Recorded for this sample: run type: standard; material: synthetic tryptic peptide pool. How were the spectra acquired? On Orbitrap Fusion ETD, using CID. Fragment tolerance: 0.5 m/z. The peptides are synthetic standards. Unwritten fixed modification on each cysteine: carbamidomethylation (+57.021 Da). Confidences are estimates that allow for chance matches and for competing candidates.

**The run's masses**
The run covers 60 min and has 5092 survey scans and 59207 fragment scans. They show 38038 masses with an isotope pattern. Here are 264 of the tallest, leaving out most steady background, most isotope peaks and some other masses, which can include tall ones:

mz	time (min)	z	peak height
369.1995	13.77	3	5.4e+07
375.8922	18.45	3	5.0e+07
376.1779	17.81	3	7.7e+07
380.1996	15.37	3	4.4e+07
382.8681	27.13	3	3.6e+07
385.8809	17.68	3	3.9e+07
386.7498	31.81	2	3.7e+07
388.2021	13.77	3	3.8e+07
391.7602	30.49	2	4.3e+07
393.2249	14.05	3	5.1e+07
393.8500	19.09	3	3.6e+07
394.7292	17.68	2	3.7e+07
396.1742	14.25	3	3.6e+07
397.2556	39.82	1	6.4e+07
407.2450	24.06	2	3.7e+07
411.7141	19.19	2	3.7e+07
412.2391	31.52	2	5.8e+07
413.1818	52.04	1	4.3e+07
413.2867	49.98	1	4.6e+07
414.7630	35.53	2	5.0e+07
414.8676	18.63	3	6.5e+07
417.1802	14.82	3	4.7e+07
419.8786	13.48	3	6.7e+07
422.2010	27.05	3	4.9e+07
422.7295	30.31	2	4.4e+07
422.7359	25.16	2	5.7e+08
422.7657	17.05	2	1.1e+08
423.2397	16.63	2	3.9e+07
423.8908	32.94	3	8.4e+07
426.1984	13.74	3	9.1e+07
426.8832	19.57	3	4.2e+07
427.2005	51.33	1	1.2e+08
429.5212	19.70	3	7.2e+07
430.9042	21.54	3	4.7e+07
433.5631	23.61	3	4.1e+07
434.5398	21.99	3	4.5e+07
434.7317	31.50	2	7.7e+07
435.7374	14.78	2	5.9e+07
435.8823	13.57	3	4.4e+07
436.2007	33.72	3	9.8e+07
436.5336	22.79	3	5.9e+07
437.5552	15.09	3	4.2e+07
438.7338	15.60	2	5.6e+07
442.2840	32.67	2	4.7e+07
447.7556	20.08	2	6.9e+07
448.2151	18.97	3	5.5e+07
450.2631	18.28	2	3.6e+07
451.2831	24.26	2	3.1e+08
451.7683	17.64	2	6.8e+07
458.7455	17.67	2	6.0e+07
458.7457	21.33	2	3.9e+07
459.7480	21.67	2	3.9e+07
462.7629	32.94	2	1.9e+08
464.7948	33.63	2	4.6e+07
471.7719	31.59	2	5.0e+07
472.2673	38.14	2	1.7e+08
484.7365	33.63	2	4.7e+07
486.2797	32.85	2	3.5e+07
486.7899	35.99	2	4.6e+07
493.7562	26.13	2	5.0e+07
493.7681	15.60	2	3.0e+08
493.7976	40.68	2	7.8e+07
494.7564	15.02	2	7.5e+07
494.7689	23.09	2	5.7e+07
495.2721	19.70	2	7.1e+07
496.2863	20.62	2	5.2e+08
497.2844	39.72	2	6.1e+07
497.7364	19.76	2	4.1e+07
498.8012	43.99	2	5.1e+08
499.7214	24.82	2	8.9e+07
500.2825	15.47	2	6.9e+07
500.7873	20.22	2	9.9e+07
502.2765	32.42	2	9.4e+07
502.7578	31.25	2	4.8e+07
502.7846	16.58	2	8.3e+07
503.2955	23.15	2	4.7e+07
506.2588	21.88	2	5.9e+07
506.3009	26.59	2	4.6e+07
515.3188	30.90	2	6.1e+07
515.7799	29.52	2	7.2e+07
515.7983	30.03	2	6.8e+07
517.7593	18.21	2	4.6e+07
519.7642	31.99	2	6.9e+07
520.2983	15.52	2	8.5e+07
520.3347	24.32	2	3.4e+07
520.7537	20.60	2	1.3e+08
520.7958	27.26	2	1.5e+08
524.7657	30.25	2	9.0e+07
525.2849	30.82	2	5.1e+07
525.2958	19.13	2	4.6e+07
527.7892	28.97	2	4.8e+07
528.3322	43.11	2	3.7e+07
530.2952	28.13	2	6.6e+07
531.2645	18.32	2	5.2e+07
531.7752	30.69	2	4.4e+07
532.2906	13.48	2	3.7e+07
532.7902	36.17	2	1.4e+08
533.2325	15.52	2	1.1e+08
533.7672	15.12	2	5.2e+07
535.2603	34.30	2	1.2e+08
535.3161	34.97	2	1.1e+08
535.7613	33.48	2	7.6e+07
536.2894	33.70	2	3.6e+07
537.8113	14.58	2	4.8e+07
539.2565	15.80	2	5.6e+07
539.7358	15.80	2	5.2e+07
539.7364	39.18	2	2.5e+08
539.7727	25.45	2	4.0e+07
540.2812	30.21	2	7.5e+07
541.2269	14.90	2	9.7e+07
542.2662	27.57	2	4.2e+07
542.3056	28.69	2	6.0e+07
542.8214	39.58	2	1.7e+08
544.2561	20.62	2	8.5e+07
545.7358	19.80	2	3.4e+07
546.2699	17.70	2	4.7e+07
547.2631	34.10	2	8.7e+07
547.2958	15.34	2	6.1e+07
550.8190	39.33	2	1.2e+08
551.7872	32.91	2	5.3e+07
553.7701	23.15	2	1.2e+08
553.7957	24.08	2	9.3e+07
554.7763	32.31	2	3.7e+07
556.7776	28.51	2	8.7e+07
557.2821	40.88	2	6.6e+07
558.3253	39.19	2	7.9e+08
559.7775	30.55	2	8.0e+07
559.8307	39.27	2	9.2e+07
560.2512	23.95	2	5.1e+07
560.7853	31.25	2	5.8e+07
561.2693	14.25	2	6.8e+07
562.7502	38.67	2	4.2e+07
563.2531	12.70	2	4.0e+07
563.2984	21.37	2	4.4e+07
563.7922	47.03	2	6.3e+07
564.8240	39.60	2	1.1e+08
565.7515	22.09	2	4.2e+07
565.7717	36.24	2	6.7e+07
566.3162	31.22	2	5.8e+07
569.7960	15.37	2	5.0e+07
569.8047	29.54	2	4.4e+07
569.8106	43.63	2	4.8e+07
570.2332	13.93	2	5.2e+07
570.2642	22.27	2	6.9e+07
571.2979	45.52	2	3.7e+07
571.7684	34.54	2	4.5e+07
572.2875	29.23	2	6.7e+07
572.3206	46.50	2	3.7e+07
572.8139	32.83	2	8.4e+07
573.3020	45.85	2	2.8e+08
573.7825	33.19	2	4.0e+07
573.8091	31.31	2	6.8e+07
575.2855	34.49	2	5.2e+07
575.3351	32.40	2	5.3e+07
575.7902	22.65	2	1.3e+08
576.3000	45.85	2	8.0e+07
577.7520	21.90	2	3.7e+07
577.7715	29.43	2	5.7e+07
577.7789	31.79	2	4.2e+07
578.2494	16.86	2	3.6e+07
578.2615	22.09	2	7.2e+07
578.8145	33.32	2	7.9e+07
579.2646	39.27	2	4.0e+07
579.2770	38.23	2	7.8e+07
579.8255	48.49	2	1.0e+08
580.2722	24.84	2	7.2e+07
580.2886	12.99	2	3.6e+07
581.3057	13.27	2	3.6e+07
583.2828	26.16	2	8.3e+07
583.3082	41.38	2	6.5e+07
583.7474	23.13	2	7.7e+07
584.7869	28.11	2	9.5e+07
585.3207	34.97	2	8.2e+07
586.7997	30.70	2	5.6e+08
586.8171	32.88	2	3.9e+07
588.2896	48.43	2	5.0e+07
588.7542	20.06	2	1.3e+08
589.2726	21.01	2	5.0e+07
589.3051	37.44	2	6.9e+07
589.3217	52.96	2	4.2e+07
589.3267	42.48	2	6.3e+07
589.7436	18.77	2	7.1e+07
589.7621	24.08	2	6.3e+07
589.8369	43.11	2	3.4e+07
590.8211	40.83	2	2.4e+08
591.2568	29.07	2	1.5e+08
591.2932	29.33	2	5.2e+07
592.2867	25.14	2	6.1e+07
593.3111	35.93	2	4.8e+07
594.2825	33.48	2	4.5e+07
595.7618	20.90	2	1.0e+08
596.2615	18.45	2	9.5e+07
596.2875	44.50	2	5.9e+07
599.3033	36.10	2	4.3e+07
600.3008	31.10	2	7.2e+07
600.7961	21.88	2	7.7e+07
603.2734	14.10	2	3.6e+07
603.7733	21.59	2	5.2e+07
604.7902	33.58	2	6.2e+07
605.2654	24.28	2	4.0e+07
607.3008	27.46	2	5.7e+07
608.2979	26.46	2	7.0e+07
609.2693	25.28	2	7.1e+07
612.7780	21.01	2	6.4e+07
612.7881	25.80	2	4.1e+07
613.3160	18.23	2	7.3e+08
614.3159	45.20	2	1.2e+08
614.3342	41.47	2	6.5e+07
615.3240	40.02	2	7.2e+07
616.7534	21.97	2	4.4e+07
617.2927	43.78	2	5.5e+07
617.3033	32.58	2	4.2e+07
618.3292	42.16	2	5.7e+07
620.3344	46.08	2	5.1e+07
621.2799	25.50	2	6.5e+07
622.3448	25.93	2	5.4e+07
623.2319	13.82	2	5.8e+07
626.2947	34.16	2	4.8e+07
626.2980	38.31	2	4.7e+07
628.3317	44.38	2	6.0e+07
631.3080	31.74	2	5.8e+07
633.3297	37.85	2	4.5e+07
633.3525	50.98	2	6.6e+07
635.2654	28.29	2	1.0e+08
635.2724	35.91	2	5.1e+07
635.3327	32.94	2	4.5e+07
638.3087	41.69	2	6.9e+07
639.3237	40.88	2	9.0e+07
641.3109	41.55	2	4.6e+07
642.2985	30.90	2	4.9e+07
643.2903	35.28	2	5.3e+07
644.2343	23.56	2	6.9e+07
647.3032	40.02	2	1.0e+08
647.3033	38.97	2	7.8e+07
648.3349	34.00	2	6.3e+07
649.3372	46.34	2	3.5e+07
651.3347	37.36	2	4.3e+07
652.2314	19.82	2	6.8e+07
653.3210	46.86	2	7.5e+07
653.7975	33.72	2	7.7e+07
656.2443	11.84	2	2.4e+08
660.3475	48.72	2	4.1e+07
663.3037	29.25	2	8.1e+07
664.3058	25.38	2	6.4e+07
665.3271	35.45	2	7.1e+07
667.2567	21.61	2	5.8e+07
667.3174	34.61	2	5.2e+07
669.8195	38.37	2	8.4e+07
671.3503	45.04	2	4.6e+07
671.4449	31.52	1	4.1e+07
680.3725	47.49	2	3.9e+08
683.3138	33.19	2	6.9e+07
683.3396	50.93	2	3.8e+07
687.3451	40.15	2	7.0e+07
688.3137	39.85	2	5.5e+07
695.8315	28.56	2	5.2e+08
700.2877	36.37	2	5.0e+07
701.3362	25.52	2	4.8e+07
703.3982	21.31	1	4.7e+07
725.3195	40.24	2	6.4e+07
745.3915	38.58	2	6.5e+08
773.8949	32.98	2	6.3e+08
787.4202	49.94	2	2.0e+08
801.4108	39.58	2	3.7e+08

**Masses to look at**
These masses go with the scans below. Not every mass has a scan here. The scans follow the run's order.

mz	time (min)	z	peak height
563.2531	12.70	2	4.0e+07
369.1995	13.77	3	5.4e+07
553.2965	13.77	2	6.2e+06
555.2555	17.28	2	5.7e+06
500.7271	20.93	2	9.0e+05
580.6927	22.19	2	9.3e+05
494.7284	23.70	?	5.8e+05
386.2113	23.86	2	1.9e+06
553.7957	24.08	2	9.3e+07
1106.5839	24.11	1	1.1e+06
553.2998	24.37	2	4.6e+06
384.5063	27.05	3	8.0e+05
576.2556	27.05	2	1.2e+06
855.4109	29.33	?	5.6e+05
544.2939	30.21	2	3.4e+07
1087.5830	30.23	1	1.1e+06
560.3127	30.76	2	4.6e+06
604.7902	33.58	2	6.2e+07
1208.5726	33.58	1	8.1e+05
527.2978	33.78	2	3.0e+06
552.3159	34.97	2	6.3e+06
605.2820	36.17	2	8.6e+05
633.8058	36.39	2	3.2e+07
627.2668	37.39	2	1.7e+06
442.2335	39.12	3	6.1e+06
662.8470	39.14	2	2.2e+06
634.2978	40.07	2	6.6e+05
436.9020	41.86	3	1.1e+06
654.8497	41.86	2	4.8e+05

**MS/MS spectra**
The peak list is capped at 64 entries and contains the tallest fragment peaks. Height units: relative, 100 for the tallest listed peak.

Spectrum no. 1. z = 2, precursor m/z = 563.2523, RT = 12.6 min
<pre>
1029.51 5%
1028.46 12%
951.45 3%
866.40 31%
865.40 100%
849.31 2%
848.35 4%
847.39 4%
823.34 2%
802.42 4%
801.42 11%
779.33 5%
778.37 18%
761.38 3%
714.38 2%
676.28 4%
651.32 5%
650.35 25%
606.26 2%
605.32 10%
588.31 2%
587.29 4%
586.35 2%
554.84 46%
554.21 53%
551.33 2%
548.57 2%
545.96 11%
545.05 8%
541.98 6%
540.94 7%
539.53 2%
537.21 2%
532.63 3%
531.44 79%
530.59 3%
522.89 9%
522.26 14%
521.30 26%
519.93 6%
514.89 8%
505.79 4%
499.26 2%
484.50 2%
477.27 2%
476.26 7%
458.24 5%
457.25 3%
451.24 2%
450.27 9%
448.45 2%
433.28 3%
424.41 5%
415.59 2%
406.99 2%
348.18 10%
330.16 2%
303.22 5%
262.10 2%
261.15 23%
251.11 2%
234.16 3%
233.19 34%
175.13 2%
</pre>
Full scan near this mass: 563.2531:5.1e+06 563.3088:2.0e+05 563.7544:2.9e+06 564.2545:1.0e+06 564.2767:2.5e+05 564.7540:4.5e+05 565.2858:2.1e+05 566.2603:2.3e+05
Interpreted peaks:
| m/z | ion |
|---|---|
| 865.40 | y7 |
| 554.21 | prec-H2O²⁺ |
| 233.19 | a2 |
| 866.40 | y7 isotope |
| 521.30 | y4 |
| 650.35 | y5 |
| 261.15 | b2 |
| 778.37 | y6 |
| 1028.46 | y8 |
| 605.32 | b5 |
| 348.18 | b3 |
| 450.27 | y3 |
| 514.89 | y8²⁺ |
| 476.26 | b4 |
| 651.32 | y5 isotope |
| 303.22 | y2 |
| 779.33 | y6 isotope |
| 458.24 | b4-H2O |
| 1029.51 | y8 isotope |
| 847.39 | y7-H2O |
| 676.28 | b6 |
| 587.29 | b5-H2O |
| 951.45 | b8 |
| 761.38 | y6-NH3 |
| 823.34 | b7 |
| 606.26 | b5 isotope |
| 175.13 | y1 |
| 330.16 | b3-H2O |
| 451.24 | y3 isotope |
| 477.27 | b4 isotope |
Plausible peptides: {"PYSQEAM(ox)QR": "confident, 99%"}

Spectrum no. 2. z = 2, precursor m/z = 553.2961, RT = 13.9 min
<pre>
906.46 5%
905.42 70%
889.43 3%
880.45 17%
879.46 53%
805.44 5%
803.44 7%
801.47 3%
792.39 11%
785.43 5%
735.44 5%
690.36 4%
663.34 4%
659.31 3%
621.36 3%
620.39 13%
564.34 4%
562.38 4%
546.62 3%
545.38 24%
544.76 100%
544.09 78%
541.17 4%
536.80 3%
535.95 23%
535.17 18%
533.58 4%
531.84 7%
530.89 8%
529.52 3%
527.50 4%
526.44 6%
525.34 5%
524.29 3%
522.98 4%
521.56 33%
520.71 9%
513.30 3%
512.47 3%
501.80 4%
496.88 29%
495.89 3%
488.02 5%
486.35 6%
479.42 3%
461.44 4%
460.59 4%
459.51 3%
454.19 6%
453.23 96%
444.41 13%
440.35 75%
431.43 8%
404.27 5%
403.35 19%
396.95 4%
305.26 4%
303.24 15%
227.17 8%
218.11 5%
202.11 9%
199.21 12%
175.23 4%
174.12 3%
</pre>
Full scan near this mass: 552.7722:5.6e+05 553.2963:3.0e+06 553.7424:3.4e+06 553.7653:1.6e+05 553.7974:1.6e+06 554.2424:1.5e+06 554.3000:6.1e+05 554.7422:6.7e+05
Interpreted peaks:
| m/z | ion |
|---|---|
| 544.09 | prec-H2O²⁺ |
| 440.35 | y8²⁺ |
| 879.46 | y8 |
| 496.88 | y9²⁺ |
| 880.45 | y8 isotope |
| 303.24 | y2 |
| 620.39 | y5 |
| 199.21 | a2 |
| 792.39 | y7 |
| 227.17 | b2 |
| 803.44 | b8 |
| 486.35 | b5 |
| 735.44 | y6 |
| 785.43 | b8-H2O |
| 175.23 | y1 |
| 621.36 | y5 isotope |
Plausible peptides: {"LLSGDSTEKR": "confident, 99%"}

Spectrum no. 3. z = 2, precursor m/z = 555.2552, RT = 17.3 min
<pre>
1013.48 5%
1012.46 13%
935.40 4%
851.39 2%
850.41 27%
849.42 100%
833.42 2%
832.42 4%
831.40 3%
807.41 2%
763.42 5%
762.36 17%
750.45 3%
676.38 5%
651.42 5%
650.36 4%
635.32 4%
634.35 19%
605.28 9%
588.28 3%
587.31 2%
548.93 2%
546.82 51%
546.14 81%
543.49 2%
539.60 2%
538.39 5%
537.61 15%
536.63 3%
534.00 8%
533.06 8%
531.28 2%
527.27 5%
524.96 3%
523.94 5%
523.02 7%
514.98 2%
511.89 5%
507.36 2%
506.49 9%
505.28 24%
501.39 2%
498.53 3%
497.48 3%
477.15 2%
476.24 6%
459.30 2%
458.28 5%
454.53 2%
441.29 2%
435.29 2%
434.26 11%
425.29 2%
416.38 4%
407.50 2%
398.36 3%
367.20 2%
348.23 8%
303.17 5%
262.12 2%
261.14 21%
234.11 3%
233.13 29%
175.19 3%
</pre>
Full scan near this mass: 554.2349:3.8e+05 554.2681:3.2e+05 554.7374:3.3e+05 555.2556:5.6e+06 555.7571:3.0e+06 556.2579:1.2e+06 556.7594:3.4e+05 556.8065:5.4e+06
Against scan 1, the neutral mass is about 15.99 Da lighter. Recurring here: scan 1's b2, b3, b4, b5, b6, y1 and y2. Shifted by that mass: that scan's b7 to 807.41, b8 to 935.40, y3 to 434.26, y4 to 505.28, y5 to 634.35.
Interpreted peaks:
| m/z | ion |
|---|---|
| 849.42 | y7 |
| 546.14 | prec-H2O²⁺ |
| 233.13 | a2 |
| 850.41 | y7 isotope |
| 505.28 | y4 |
| 261.14 | b2 |
| 634.35 | y5 |
| 762.36 | y6 |
| 1012.46 | y8 |
| 434.26 | y3 |
| 605.28 | b5 |
| 348.23 | b3 |
| 476.24 | b4 |
| 458.28 | b4-H2O |
| 763.42 | y6 isotope |
| 1013.48 | y8 isotope |
| 303.17 | y2 |
| 676.38 | b6 |
| 635.32 | y5 isotope |
| 935.40 | b8 |
| 832.42 | y7-NH3 |
| 831.40 | y7-H2O |
| 588.28 | b5-NH3 |
| 175.19 | y1 |
| 587.31 | b5-H2O |
| 477.15 | b4 isotope |
| 435.29 | y3 isotope |
| 807.41 | b7 |
| 833.42 | y7-NH3 isotope |
Plausible peptides: {"PYSQEAMQR": "confident, 99%"}

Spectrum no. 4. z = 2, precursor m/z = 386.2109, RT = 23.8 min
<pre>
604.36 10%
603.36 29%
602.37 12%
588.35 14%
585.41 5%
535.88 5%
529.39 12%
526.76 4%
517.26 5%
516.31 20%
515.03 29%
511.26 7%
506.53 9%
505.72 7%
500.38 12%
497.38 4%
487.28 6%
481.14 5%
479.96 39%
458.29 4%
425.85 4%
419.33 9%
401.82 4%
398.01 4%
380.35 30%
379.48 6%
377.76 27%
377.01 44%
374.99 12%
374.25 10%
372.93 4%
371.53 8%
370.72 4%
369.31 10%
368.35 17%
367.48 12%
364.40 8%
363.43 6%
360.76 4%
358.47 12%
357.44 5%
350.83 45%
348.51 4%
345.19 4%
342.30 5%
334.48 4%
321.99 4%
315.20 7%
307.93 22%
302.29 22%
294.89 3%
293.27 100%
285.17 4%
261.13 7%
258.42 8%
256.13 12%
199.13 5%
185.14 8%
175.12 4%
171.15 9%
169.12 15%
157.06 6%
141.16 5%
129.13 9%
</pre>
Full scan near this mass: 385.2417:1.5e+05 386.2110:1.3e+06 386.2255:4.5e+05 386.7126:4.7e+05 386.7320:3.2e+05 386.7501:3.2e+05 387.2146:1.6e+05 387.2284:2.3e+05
Interpreted peaks: none
Plausible peptides: unidentified

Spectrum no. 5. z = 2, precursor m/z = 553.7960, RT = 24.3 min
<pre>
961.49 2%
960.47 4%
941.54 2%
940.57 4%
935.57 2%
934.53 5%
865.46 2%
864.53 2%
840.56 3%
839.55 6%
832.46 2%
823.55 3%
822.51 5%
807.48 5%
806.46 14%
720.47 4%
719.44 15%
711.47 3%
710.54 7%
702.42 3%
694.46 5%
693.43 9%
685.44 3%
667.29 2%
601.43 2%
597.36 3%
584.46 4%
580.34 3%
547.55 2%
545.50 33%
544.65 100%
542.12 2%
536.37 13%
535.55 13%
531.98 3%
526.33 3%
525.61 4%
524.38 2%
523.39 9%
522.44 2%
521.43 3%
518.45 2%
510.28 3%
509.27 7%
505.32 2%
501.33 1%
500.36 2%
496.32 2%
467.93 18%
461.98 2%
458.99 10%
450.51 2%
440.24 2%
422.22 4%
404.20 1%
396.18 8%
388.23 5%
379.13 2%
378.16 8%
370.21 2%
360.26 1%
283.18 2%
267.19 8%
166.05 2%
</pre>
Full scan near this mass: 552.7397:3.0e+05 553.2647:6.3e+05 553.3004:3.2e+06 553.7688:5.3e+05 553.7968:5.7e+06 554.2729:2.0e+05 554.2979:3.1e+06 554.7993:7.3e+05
Interpreted peaks:
| m/z | ion |
|---|---|
| 544.65 | prec-H2O²⁺ |
| 467.93 | y8²⁺ |
| 719.44 | y6 |
| 806.46 | y7 |
| 458.99 | y8-H2O²⁺ |
| 523.39 | y4 |
| 807.48 | y7 isotope |
| 388.23 | b4 |
| 934.53 | y8 |
| 720.47 | y6 isotope |
| 422.22 | y3 |
| 960.47 | b9 |
| 584.46 | b6 |
| 702.42 | y6-NH3 |
| 685.44 | b7 |
| 283.18 | b3-H2O |
| 505.32 | y4-H2O |
| 518.45 | y9²⁺ |
| 961.49 | b9 isotope |
| 370.21 | b4-H2O |
| 935.57 | y8 isotope |
| 832.46 | b8 |
| 524.38 | y4 isotope |
Plausible peptides: {"ATQSPVTFQK": "confident, 99%"}

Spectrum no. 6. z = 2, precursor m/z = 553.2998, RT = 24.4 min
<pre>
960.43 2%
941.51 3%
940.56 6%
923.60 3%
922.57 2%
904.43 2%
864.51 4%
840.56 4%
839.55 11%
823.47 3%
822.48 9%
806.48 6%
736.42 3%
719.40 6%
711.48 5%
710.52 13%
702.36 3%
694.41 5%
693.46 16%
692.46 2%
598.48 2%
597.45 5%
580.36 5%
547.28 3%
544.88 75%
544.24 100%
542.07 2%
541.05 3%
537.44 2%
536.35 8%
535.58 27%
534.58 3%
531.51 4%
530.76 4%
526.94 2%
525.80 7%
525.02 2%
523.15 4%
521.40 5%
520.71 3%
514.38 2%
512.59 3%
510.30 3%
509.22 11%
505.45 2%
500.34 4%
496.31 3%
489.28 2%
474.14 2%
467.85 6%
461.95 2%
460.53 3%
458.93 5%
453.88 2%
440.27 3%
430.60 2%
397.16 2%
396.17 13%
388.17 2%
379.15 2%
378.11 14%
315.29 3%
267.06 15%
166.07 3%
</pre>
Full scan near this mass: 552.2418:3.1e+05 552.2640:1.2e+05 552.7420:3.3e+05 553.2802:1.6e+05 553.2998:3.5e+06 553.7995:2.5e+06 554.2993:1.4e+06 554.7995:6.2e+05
Interpreted peaks:
| m/z | ion |
|---|---|
| 544.24 | prec-H2O²⁺ |
| 693.46 | b6-NH3 |
| 267.06 | y2 |
| 378.11 | y3-H2O |
| 396.17 | y3 |
| 710.52 | b6 |
| 509.22 | y4 |
| 839.55 | b7 |
| 822.48 | b7-NH3 |
| 940.56 | b8 |
| 719.40 | y6-NH3 |
| 694.41 | b6-NH3 isotope |
| 580.36 | b5-NH3 |
| 597.45 | b5 |
| 711.48 | b6 isotope |
| 840.56 | b7 isotope |
| 864.51 | y7 |
| 823.47 | b7-NH3 isotope |
| 923.60 | b8-NH3 |
| 941.51 | b8 isotope |
| 166.07 | y1 |
| 510.30 | y4 isotope |
| 736.42 | y6 |
| 922.57 | b8-H2O |
| 397.16 | y3 isotope |
| 489.28 | y8²⁺ |
| 692.46 | b6-H2O |
| 598.48 | b5 isotope |
Plausible peptides: {"QLKQVIETM(ox)": "confident, 99%"}

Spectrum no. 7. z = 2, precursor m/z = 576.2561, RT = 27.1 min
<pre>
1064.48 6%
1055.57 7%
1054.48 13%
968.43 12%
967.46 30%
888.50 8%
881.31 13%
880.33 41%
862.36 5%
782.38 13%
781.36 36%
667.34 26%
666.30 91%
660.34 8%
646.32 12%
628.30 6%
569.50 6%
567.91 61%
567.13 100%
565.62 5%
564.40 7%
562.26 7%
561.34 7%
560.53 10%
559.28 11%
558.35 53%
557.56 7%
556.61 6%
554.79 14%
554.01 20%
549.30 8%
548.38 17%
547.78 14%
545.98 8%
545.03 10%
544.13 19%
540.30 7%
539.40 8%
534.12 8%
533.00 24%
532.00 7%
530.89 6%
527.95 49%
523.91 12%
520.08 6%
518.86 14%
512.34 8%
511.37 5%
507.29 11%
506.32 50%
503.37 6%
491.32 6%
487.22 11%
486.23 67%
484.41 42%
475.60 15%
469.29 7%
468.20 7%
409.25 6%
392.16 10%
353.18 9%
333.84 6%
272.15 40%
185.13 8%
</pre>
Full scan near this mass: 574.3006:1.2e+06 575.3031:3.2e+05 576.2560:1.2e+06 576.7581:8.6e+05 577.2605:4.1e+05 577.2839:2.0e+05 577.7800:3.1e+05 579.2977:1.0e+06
Interpreted peaks:
| m/z | ion |
|---|---|
| 567.13 | prec-H2O²⁺ |
| 666.30 | y5 |
| 486.23 | b4 |
| 506.32 | y4 |
| 527.95 | y8²⁺ |
| 484.41 | y7²⁺ |
| 880.33 | b7 |
| 272.15 | y2 |
| 781.36 | y6 |
| 967.46 | y7 |
| 667.34 | y5 isotope |
| 518.86 | y8-H2O²⁺ |
| 881.31 | b7 isotope |
| 782.38 | y6 isotope |
| 1054.48 | y8 |
| 968.43 | y7 isotope |
| 646.32 | b5 |
| 487.22 | b4 isotope |
| 507.29 | y4 isotope |
| 392.16 | y3-NH3 |
| 353.18 | b3-H2O |
| 185.13 | b2 |
| 1055.57 | y8 isotope |
| 468.20 | b4-H2O |
| 409.25 | y3 |
| 333.84 | y5²⁺ |
| 628.30 | b5-H2O |
| 862.36 | b7-H2O |
Plausible peptides: {"PSWDCPHPR": "confident, 99%"}

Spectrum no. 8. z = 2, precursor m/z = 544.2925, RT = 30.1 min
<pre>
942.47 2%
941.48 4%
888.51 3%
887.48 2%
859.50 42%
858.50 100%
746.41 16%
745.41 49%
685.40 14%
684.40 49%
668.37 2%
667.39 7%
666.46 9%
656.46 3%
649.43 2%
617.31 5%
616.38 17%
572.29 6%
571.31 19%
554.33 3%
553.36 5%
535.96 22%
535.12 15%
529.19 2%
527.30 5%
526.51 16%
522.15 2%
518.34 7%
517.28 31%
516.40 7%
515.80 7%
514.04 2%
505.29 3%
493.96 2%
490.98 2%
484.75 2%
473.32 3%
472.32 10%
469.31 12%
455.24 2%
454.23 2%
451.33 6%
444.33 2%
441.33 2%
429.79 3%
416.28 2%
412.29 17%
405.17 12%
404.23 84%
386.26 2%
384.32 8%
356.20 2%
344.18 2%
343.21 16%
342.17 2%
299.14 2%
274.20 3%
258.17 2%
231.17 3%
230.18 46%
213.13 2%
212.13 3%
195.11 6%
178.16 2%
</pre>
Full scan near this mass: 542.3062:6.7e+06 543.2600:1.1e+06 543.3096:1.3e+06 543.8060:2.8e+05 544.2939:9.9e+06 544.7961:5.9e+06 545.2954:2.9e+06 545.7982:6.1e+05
Interpreted peaks:
| m/z | ion |
|---|---|
| 858.50 | y7 |
| 404.23 | y3 |
| 684.40 | b6 |
| 745.41 | y6 |
| 230.18 | b2 |
| 859.50 | y7 isotope |
| 517.28 | y4 |
| 571.31 | b5 |
| 616.38 | y5 |
| 343.21 | b3 |
| 746.41 | y6 isotope |
| 535.12 | prec-H2O²⁺ |
| 685.40 | b6 isotope |
| 405.17 | y3 isotope |
| 472.32 | b4 |
| 666.46 | b6-H2O |
| 518.34 | y4 isotope |
| 572.29 | b5 isotope |
| 617.31 | y5 isotope |
| 553.36 | b5-H2O |
| 941.48 | b8 |
| 212.13 | b2-H2O |
| 656.46 | a6 |
| 429.79 | y7²⁺ |
| 473.32 | b4 isotope |
| 454.23 | b4-H2O |
| 493.96 | y8²⁺ |
| 942.47 | b8 isotope |
Plausible peptides: {"TQIEVIPCK": "confident, 99%"}

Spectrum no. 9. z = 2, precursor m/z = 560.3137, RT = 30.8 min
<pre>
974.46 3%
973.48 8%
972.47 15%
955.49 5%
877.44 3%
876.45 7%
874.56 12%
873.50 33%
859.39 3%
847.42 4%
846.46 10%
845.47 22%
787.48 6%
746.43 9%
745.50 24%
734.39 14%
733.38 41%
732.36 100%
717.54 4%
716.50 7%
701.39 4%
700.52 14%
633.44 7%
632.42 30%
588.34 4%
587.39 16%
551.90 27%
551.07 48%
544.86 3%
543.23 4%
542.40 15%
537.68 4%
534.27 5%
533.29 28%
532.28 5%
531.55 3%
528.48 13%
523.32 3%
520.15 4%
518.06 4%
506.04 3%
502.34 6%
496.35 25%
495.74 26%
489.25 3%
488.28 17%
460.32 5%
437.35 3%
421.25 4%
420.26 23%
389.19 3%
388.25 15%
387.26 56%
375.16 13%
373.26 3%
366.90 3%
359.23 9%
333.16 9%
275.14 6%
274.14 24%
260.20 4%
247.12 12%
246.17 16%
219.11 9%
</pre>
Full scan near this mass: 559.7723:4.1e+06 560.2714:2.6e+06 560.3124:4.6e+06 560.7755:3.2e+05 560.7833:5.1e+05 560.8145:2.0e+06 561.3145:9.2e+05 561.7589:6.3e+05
Interpreted peaks:
| m/z | ion |
|---|---|
| 551.07 | prec-H2O²⁺ |
| 873.50 | y8 |
| 632.42 | y6 |
| 533.29 | y5 |
| 745.50 | y7 |
| 420.26 | y4 |
| 488.28 | b4 |
| 587.39 | b5 |
| 246.17 | y2 |
| 972.47 | y9 |
| 700.52 | b6 |
| 375.16 | b3 |
| 247.12 | b2 |
| 219.11 | a2 |
| 333.16 | y3 |
| 746.43 | y7 isotope |
| 973.48 | y9 isotope |
| 633.44 | y6 isotope |
| 787.48 | b7 |
| 460.32 | a4 |
| 534.27 | y5 isotope |
| 955.49 | y9-NH3 |
| 588.34 | b5 isotope |
| 701.39 | b6 isotope |
| 421.25 | y4 isotope |
| 437.35 | y8²⁺ |
| 373.26 | y7²⁺ |
| 489.25 | b4 isotope |
Plausible peptides: {"M(ox)VQIVISSAR": "confident, 99%"}

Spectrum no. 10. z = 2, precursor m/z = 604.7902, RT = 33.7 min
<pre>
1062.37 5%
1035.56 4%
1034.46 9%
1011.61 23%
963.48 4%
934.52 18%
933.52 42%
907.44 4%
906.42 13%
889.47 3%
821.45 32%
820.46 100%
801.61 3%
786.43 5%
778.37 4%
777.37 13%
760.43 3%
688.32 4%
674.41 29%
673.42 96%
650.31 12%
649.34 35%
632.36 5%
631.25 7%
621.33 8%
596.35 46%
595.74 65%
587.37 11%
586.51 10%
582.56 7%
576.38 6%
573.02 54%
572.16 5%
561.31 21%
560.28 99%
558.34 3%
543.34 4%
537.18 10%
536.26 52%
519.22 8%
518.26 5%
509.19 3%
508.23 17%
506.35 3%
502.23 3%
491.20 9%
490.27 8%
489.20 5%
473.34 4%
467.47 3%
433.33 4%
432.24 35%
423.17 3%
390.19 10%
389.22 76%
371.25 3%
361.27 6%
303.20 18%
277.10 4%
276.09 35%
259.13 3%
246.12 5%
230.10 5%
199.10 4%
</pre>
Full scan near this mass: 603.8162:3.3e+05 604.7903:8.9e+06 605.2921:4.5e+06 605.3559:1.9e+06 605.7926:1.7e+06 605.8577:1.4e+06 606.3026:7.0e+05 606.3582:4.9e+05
Interpreted peaks:
| m/z | ion |
|---|---|
| 820.46 | y7 |
| 560.28 | y5 |
| 673.42 | y6 |
| 389.22 | b3 |
| 595.74 | prec-H2O²⁺ |
| 536.26 | b4 |
| 933.52 | y8 |
| 276.09 | b2 |
| 649.34 | b5 |
| 432.24 | y4 |
| 821.45 | y7 isotope |
| 674.41 | y6 isotope |
| 561.31 | y5 isotope |
| 303.20 | y3 |
| 934.52 | y8 isotope |
| 508.23 | a4 |
| 777.37 | b6 |
| 906.42 | b7 |
| 650.31 | b5 isotope |
| 390.19 | b3 isotope |
| 537.18 | b4 isotope |
| 1034.46 | b9 |
| 621.33 | a5 |
| 519.22 | b4-NH3 |
| 631.25 | b5-H2O |
| 361.27 | a3 |
| 518.26 | b4-H2O |
| 246.12 | y2 |
| 543.34 | y5-NH3 |
| 907.44 | b7 isotope |
| 1035.56 | b9 isotope |
| 778.37 | b6 isotope |
| 433.33 | y4 isotope |
| 963.48 | b8 |
| 889.47 | b7-NH3 |
| 371.25 | b3-H2O |
| 467.47 | y8²⁺ |
| 760.43 | b6-NH3 |
Plausible peptides: {"CDLFIQEGAR": "confident, 99%"}

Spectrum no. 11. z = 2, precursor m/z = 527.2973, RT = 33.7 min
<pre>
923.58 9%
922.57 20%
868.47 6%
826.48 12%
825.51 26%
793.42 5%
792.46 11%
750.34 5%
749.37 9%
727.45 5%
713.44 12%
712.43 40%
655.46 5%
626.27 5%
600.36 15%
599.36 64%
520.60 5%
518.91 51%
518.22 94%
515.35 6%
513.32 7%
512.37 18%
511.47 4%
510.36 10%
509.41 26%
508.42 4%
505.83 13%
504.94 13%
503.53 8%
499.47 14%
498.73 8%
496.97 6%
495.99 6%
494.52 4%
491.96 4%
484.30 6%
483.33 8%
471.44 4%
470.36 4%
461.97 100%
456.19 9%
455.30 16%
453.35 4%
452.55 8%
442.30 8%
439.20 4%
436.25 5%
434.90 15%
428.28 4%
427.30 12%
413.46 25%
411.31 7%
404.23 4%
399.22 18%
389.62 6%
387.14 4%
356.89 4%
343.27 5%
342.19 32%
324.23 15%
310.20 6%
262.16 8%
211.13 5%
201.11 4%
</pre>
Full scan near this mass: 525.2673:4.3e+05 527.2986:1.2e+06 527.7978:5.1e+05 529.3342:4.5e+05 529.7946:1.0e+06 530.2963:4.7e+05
Interpreted peaks:
| m/z | ion |
|---|---|
| 461.97 | y8²⁺ |
| 518.22 | prec-H2O²⁺ |
| 599.36 | y5 |
| 712.43 | y6 |
| 342.19 | b3 |
| 825.51 | y7 |
| 413.46 | y7²⁺ |
| 922.57 | y8 |
| 512.37 | y4 |
| 399.22 | y3 |
| 455.30 | b4 |
| 600.36 | y5 isotope |
| 324.23 | b3-H2O |
| 826.48 | y7 isotope |
| 427.30 | a4 |
| 713.44 | y6 isotope |
| 792.46 | b7 |
| 923.58 | y8 isotope |
| 262.16 | y2 |
| 513.32 | y4 isotope |
| 655.46 | b6 |
| 211.13 | b2-H2O |
| 793.42 | b7 isotope |
| 356.89 | y6²⁺ |
| 201.11 | a2 |
Plausible peptides: {"MPLLSLHSR": "confident, 99%"}

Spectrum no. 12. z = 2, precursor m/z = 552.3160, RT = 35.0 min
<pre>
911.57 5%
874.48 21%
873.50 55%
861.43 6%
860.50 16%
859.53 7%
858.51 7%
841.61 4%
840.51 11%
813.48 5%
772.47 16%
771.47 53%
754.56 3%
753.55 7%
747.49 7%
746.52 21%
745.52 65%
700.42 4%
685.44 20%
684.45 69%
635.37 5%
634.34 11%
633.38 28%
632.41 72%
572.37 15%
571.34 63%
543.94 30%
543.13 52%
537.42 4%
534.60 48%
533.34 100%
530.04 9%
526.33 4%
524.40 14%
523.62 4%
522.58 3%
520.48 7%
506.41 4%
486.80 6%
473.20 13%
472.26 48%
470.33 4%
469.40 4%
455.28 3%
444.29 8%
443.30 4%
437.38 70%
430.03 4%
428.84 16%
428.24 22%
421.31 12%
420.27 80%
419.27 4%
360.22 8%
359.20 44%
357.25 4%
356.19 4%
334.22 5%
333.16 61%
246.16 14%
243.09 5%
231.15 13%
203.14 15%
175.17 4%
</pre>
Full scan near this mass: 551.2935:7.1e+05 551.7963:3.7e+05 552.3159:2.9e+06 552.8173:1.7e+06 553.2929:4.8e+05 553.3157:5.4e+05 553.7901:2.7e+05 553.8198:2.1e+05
Compared with scan 9, the neutral mass is about 16.00 Da lighter. Shared peaks include that scan's y2, y3, y4, y5, y6, y7, y8 and y8²⁺. Shifted by that mass: scan 9's b2 to 231.15, b3 to 359.20, b4 to 472.26, b5 to 571.34, b6 to 684.45.
Interpreted peaks:
| m/z | ion |
|---|---|
| 533.34 | y5 |
| 420.27 | y4 |
| 632.41 | y6 |
| 437.38 | y8²⁺ |
| 684.45 | b6 |
| 745.52 | y7 |
| 571.34 | b5 |
| 333.16 | y3 |
| 873.50 | y8 |
| 771.47 | b7 |
| 543.13 | prec-H2O²⁺ |
| 472.26 | b4 |
| 359.20 | b3 |
| 633.38 | y6 isotope |
| 428.24 | y8-H2O²⁺ |
| 746.52 | y7 isotope |
| 874.48 | y8 isotope |
| 685.44 | b6 isotope |
| 772.47 | b7 isotope |
| 203.14 | a2 |
| 572.37 | b5 isotope |
| 246.16 | y2 |
| 473.20 | b4 isotope |
| 231.15 | b2 |
| 421.31 | y4 isotope |
| 840.51 | b8-H2O |
| 444.29 | a4 |
| 360.22 | b3 isotope |
| 753.55 | b7-H2O |
| 858.51 | b8 |
| 486.80 | y9²⁺ |
| 911.57 | b9-H2O |
| 175.17 | y1 |
| 455.28 | b4-NH3 |
Plausible peptides: {"MVQIVISSAR": "confident, 99%"}

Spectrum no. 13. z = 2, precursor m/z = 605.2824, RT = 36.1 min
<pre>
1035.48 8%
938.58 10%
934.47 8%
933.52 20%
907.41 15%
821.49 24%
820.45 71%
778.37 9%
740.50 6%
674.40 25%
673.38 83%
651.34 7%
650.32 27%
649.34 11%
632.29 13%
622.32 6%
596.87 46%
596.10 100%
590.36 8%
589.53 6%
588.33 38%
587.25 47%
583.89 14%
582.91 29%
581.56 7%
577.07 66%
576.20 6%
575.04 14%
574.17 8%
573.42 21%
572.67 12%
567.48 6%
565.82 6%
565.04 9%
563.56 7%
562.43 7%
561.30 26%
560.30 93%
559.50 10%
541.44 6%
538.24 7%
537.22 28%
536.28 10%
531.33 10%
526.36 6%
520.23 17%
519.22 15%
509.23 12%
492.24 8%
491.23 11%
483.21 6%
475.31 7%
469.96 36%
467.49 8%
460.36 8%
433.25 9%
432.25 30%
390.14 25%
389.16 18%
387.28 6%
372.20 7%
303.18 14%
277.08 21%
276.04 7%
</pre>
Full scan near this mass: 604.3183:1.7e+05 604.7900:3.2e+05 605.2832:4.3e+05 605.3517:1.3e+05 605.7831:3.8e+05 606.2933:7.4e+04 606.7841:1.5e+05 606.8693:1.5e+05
Interpreted peaks: none
Plausible peptides: not identified

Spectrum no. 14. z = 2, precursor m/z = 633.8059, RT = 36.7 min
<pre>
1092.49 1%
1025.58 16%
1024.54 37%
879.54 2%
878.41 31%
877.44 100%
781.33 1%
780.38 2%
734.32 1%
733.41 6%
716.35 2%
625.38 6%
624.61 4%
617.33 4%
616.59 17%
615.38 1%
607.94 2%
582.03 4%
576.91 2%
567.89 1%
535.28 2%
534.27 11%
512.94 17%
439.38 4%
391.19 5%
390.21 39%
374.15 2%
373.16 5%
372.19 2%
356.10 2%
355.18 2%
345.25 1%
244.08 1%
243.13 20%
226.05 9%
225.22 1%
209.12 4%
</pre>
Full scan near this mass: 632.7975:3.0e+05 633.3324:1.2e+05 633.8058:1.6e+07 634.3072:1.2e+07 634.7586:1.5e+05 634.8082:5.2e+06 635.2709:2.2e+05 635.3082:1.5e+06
Interpreted peaks:
| m/z | ion |
|---|---|
| 877.44 | y7 |
| 390.21 | b3 |
| 1024.54 | y8 |
| 878.41 | y7 isotope |
| 243.13 | b2 |
| 512.94 | y8²⁺ |
| 1025.58 | y8 isotope |
| 534.27 | y4 |
| 226.05 | b2-NH3 |
| 733.41 | b6 |
| 391.19 | b3 isotope |
| 373.16 | b3-NH3 |
| 617.33 | b5-NH3 |
| 439.38 | y7²⁺ |
| 535.28 | y4 isotope |
| 372.19 | b3-H2O |
| 780.38 | y6 |
| 716.35 | b6-NH3 |
| 1092.49 | b9 |
| 734.32 | b6 isotope |
| 781.33 | y6 isotope |
Plausible peptides: {"NQFPFVCQAR": "confident, 99%"}

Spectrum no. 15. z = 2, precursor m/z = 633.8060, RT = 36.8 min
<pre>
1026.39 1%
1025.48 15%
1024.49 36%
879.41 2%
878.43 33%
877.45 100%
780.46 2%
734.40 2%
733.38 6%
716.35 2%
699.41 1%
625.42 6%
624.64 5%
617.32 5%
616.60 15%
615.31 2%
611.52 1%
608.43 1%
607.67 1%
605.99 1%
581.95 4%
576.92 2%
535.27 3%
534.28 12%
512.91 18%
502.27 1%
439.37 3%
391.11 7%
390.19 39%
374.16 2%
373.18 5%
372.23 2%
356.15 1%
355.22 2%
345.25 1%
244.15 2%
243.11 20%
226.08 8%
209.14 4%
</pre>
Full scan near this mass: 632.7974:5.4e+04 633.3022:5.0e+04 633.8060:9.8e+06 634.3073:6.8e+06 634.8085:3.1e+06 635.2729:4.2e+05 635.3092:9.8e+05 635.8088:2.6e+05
The same precursor as scan 14 and at about the same time. The peaks in common include scan 14's b3, b6, y4, y6, y7, y7²⁺, y8 and y8²⁺.
Interpreted peaks:
| m/z | ion |
|---|---|
| 877.45 | y7 |
| 390.19 | b3 |
| 1024.49 | y8 |
| 878.43 | y7 isotope |
| 243.11 | b2 |
| 512.91 | y8²⁺ |
| 1025.48 | y8 isotope |
| 534.28 | y4 |
| 226.08 | b2-NH3 |
| 391.11 | b3 isotope |
| 733.38 | b6 |
| 617.32 | b5-NH3 |
| 373.18 | b3-NH3 |
| 439.37 | y7²⁺ |
| 535.27 | y4 isotope |
| 780.46 | y6 |
| 716.35 | b6-NH3 |
| 576.92 | y9²⁺ |
| 615.31 | y5-H2O |
| 734.40 | b6 isotope |
Plausible peptides: {"NQFPFVCQAR": "confident, 99%"}

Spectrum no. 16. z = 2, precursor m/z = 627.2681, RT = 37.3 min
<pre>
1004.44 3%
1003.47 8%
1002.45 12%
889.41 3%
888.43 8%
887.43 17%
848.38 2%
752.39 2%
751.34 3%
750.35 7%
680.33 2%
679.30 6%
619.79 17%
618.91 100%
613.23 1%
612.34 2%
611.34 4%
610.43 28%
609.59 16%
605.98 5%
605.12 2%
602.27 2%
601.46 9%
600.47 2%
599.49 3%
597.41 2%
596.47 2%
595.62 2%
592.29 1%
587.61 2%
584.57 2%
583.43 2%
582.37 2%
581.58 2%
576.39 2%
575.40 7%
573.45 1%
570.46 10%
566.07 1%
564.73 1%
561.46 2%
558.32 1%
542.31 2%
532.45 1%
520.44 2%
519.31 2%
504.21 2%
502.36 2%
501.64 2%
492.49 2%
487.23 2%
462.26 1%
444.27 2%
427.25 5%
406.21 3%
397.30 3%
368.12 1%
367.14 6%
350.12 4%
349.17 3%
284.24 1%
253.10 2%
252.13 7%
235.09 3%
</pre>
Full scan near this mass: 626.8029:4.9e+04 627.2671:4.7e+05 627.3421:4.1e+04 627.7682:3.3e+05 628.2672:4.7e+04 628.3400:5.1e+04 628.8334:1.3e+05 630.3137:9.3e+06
Interpreted peaks:
| m/z | ion |
|---|---|
| 887.43 | y7 |
| 1002.45 | y8 |
| 570.46 | y9²⁺ |
| 888.43 | y7 isotope |
| 1003.47 | y8 isotope |
| 252.13 | b2 |
| 575.40 | b5 |
| 750.35 | y6 |
| 679.30 | y5 |
| 367.14 | b3 |
| 350.12 | b3-NH3 |
| 235.09 | b2-NH3 |
| 751.34 | y6 isotope |
| 349.17 | b3-H2O |
| 406.21 | y3 |
| 680.33 | y5 isotope |
| 519.31 | y4 |
| 504.21 | b4 |
| 848.38 | b7 |
| 576.39 | b5 isotope |
| 368.12 | b3 isotope |
Plausible peptides: {"NHDHACIACR": "confident, 99%"}

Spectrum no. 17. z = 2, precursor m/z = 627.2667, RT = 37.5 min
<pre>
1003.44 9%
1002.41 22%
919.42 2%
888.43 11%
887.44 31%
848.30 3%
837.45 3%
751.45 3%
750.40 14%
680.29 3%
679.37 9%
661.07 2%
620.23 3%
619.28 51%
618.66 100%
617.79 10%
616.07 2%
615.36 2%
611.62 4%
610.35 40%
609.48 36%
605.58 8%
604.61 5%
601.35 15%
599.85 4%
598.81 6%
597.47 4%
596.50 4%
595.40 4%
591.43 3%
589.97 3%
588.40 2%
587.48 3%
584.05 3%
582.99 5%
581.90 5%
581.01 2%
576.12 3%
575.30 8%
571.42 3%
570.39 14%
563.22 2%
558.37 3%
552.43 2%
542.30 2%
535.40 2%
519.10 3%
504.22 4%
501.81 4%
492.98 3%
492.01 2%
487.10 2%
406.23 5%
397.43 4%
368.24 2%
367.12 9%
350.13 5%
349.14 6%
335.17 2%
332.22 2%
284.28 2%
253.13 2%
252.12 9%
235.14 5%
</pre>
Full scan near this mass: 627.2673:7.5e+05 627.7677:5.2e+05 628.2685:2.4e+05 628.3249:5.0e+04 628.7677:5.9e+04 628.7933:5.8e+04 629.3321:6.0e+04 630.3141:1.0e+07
Same precursor as scan 16 and at about the same time. Shared peaks include that scan's b5, b7, y3, y5, y6, y7, y8 and y9²⁺.
Interpreted peaks:
| m/z | ion |
|---|---|
| 618.66 | prec-H2O²⁺ |
| 887.44 | y7 |
| 1002.41 | y8 |
| 750.40 | y6 |
| 570.39 | y9²⁺ |
| 888.43 | y7 isotope |
| 252.12 | b2 |
| 679.37 | y5 |
| 1003.44 | y8 isotope |
| 367.12 | b3 |
| 575.30 | b5 |
| 349.14 | b3-H2O |
| 406.23 | y3 |
| 235.14 | b2-NH3 |
| 504.22 | b4 |
| 751.45 | y6 isotope |
| 576.12 | b5 isotope |
| 680.29 | y5 isotope |
| 848.30 | b7 |
| 368.24 | b3 isotope |
| 335.17 | y2 |
| 919.42 | b8 |
Plausible peptides: {"NHDHACIACR": "confident, 99%"}

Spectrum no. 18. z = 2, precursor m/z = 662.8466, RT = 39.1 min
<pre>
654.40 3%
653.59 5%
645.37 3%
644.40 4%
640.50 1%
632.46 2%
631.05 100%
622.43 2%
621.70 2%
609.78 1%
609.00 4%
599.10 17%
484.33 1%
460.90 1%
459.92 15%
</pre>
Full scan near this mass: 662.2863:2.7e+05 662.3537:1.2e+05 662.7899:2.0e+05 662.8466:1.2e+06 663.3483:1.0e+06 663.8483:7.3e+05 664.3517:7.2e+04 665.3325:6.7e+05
Interpreted peaks: none
Plausible peptides: {"SRSLLM(ox)WM(ox)LR": "tentative, 60%"}

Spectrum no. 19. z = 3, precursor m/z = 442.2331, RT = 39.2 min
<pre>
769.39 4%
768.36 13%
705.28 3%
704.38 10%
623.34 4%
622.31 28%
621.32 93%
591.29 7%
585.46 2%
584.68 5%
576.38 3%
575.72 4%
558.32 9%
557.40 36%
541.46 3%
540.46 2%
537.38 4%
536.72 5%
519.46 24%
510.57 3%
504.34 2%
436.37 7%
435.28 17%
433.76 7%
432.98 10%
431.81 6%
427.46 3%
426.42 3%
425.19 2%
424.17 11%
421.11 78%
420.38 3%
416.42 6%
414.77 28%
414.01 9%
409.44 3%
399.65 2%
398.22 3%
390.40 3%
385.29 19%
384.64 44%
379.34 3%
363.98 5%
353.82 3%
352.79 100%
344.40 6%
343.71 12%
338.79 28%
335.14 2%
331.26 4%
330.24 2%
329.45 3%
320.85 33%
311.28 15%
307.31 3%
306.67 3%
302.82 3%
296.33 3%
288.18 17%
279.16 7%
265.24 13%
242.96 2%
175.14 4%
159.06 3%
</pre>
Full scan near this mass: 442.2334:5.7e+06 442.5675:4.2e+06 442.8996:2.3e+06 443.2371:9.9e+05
Interpreted peaks:
| m/z | ion |
|---|---|
| 352.79 | b6²⁺ |
| 621.32 | y4 |
| 384.64 | y5²⁺ |
| 557.40 | b5 |
| 622.31 | y4 isotope |
| 519.46 | b8²⁺ |
| 288.18 | y2 |
| 435.28 | y3 |
| 311.28 | y4²⁺ |
| 768.36 | y5 |
| 343.71 | b6-H2O²⁺ |
| 704.38 | b6 |
| 558.32 | b5 isotope |
| 279.16 | b5²⁺ |
| 175.14 | y1 |
| 331.26 | b3 |
| 769.39 | y5 isotope |
| 705.28 | b6 isotope |
| 159.06 | immonium W |
Plausible peptides: {"SRSLLM(ox)WM(ox)LR": "confident, 99%"}

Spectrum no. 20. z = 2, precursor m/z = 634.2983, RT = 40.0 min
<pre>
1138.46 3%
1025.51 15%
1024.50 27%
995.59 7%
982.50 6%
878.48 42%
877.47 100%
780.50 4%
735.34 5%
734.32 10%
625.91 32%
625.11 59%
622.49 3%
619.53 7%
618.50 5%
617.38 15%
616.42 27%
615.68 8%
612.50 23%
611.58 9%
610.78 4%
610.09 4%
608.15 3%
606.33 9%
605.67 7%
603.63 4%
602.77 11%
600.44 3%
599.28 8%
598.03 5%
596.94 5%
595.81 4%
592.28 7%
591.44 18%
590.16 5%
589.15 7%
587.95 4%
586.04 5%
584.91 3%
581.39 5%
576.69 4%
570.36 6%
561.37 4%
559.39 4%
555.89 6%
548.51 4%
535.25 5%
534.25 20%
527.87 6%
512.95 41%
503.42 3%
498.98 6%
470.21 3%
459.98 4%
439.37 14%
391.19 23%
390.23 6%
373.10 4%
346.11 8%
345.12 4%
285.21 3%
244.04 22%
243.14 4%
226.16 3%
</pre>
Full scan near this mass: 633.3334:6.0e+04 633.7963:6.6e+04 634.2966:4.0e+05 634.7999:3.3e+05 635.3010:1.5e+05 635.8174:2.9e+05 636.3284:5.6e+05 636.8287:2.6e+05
Against scan 15, this peptide measures about 0.98 Da heavier. The peaks in common include that scan's y4, y6, y7, y7²⁺, y8 and y8²⁺.
Interpreted peaks:
| m/z | ion |
|---|---|
| 877.47 | y7 |
| 625.11 | prec-H2O²⁺ |
| 878.48 | y7 isotope |
| 512.95 | y8²⁺ |
| 1024.50 | y8 |
| 391.19 | b3 |
| 244.04 | b2 |
| 534.25 | y4 |
| 1025.51 | y8 isotope |
| 439.37 | y7²⁺ |
| 734.32 | b6 |
| 535.25 | y4 isotope |
| 735.34 | b6 isotope |
| 373.10 | b3-H2O |
| 780.50 | y6 |
| 226.16 | b2-H2O |
| 470.21 | b4-H2O |
Plausible peptides: {"N(deam)QFPFVCQAR": "fairly confident, 95%"}

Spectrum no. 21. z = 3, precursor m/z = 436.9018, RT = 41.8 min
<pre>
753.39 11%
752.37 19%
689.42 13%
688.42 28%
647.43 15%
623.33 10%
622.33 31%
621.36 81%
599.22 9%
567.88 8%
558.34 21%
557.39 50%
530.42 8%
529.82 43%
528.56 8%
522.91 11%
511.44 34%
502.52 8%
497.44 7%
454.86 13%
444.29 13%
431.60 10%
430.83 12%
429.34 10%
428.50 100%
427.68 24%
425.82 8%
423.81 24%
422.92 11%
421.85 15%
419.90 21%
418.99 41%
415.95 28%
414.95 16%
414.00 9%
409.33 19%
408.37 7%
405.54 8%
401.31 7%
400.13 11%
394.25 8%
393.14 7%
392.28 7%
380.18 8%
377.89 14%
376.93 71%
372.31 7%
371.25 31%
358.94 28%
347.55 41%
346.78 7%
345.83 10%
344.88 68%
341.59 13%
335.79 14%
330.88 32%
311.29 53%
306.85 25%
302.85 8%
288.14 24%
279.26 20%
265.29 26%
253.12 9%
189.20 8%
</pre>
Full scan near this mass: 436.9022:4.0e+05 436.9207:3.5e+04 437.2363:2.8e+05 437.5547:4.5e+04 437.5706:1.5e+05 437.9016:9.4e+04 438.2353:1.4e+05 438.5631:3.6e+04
Against scan 19, the neutral mass is about 15.99 Da lighter. Shared peaks include scan 19's b5, b5²⁺, y2, y4 and y4²⁺. Shifted by that mass, divided by the ion's charge: scan 19's b6 to 688.42, b6²⁺ to 344.88, b8²⁺ to 511.44, y5 to 752.37, y5²⁺ to 376.93.
Interpreted peaks:
| m/z | ion |
|---|---|
| 621.36 | y4 |
| 376.93 | y5²⁺ |
| 344.88 | b6²⁺ |
| 311.29 | y4²⁺ |
| 557.39 | b5 |
| 511.44 | b8²⁺ |
| 622.33 | y4 isotope |
| 688.42 | b6 |
| 288.14 | y2 |
| 558.34 | b5 isotope |
| 279.26 | b5²⁺ |
| 752.37 | y5 |
| 689.42 | b6 isotope |
| 444.29 | b4 |
| 753.39 | y5 isotope |
| 567.88 | b9²⁺ |
| 502.52 | b8-H2O²⁺ |
Plausible peptides: {"SRSLLMWM(ox)LR": "leaning, 75%", "SRSLLMW(ox)MLR": "doubtful, 20%"}

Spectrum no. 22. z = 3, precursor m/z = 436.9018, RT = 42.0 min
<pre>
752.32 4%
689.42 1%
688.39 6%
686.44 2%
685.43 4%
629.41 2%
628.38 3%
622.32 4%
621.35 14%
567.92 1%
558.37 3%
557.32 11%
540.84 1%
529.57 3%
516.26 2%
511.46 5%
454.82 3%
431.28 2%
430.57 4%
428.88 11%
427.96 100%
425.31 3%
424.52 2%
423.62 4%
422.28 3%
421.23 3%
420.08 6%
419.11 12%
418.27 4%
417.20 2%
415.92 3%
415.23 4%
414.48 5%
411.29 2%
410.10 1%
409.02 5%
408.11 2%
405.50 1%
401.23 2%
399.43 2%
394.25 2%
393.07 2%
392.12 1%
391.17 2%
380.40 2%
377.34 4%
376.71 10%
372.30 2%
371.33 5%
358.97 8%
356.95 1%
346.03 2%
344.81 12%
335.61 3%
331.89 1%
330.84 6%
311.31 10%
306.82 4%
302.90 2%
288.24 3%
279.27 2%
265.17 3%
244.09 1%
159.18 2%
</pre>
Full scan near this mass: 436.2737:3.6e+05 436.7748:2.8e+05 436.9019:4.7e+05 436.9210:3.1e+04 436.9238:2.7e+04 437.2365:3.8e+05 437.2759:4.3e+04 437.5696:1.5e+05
Against scan 19, this peptide measures about 15.99 Da lighter. Recurring here: that scan's b5, b5²⁺, y2, y4 and y4²⁺. Shifted by that mass, divided by the ion's charge: that scan's b6 to 688.39, b6²⁺ to 344.81, y5 to 752.32, y5²⁺ to 376.71.
Interpreted peaks:
| m/z | ion |
|---|---|
| 621.35 | y4 |
| 344.81 | b6²⁺ |
| 557.32 | b5 |
| 311.31 | y4²⁺ |
| 376.71 | y5²⁺ |
| 688.39 | b6 |
| 752.32 | y5 |
| 622.32 | y4 isotope |
| 558.37 | b5 isotope |
| 288.24 | y2 |
| 279.27 | b5²⁺ |
| 689.42 | b6 isotope |
Plausible peptides: {"SRSLLMWM(ox)LR": "fairly confident, 90%"}

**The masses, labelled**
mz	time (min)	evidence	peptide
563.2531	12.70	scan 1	PYSQEAM(ox)QR
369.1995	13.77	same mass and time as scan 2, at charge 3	LLSGDSTEKR
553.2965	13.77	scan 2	LLSGDSTEKR
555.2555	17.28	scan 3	PYSQEAMQR
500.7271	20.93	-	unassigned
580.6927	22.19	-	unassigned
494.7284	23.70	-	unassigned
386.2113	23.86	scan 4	unassigned
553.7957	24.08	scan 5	ATQSPVTFQK
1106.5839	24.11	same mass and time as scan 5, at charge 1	ATQSPVTFQK
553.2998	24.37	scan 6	QLKQVIETM(ox)
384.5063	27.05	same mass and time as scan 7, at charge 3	PSWDCPHPR
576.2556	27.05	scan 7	PSWDCPHPR
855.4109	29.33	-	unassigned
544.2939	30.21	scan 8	TQIEVIPCK
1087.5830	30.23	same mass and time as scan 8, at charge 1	TQIEVIPCK
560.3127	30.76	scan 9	M(ox)VQIVISSAR
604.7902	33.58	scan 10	CDLFIQEGAR
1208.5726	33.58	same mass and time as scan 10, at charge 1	CDLFIQEGAR
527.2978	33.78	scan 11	MPLLSLHSR
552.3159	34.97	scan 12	MVQIVISSAR
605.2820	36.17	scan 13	unassigned
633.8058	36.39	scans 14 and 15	NQFPFVCQAR
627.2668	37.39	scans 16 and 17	NHDHACIACR
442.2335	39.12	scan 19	SRSLLM(ox)WM(ox)LR
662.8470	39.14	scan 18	SRSLLM(ox)WM(ox)LR (uncertain)
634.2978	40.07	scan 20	N(deam)QFPFVCQAR
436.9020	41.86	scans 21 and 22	SRSLLMWM(ox)LR
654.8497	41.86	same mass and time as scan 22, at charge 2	SRSLLMWM(ox)LR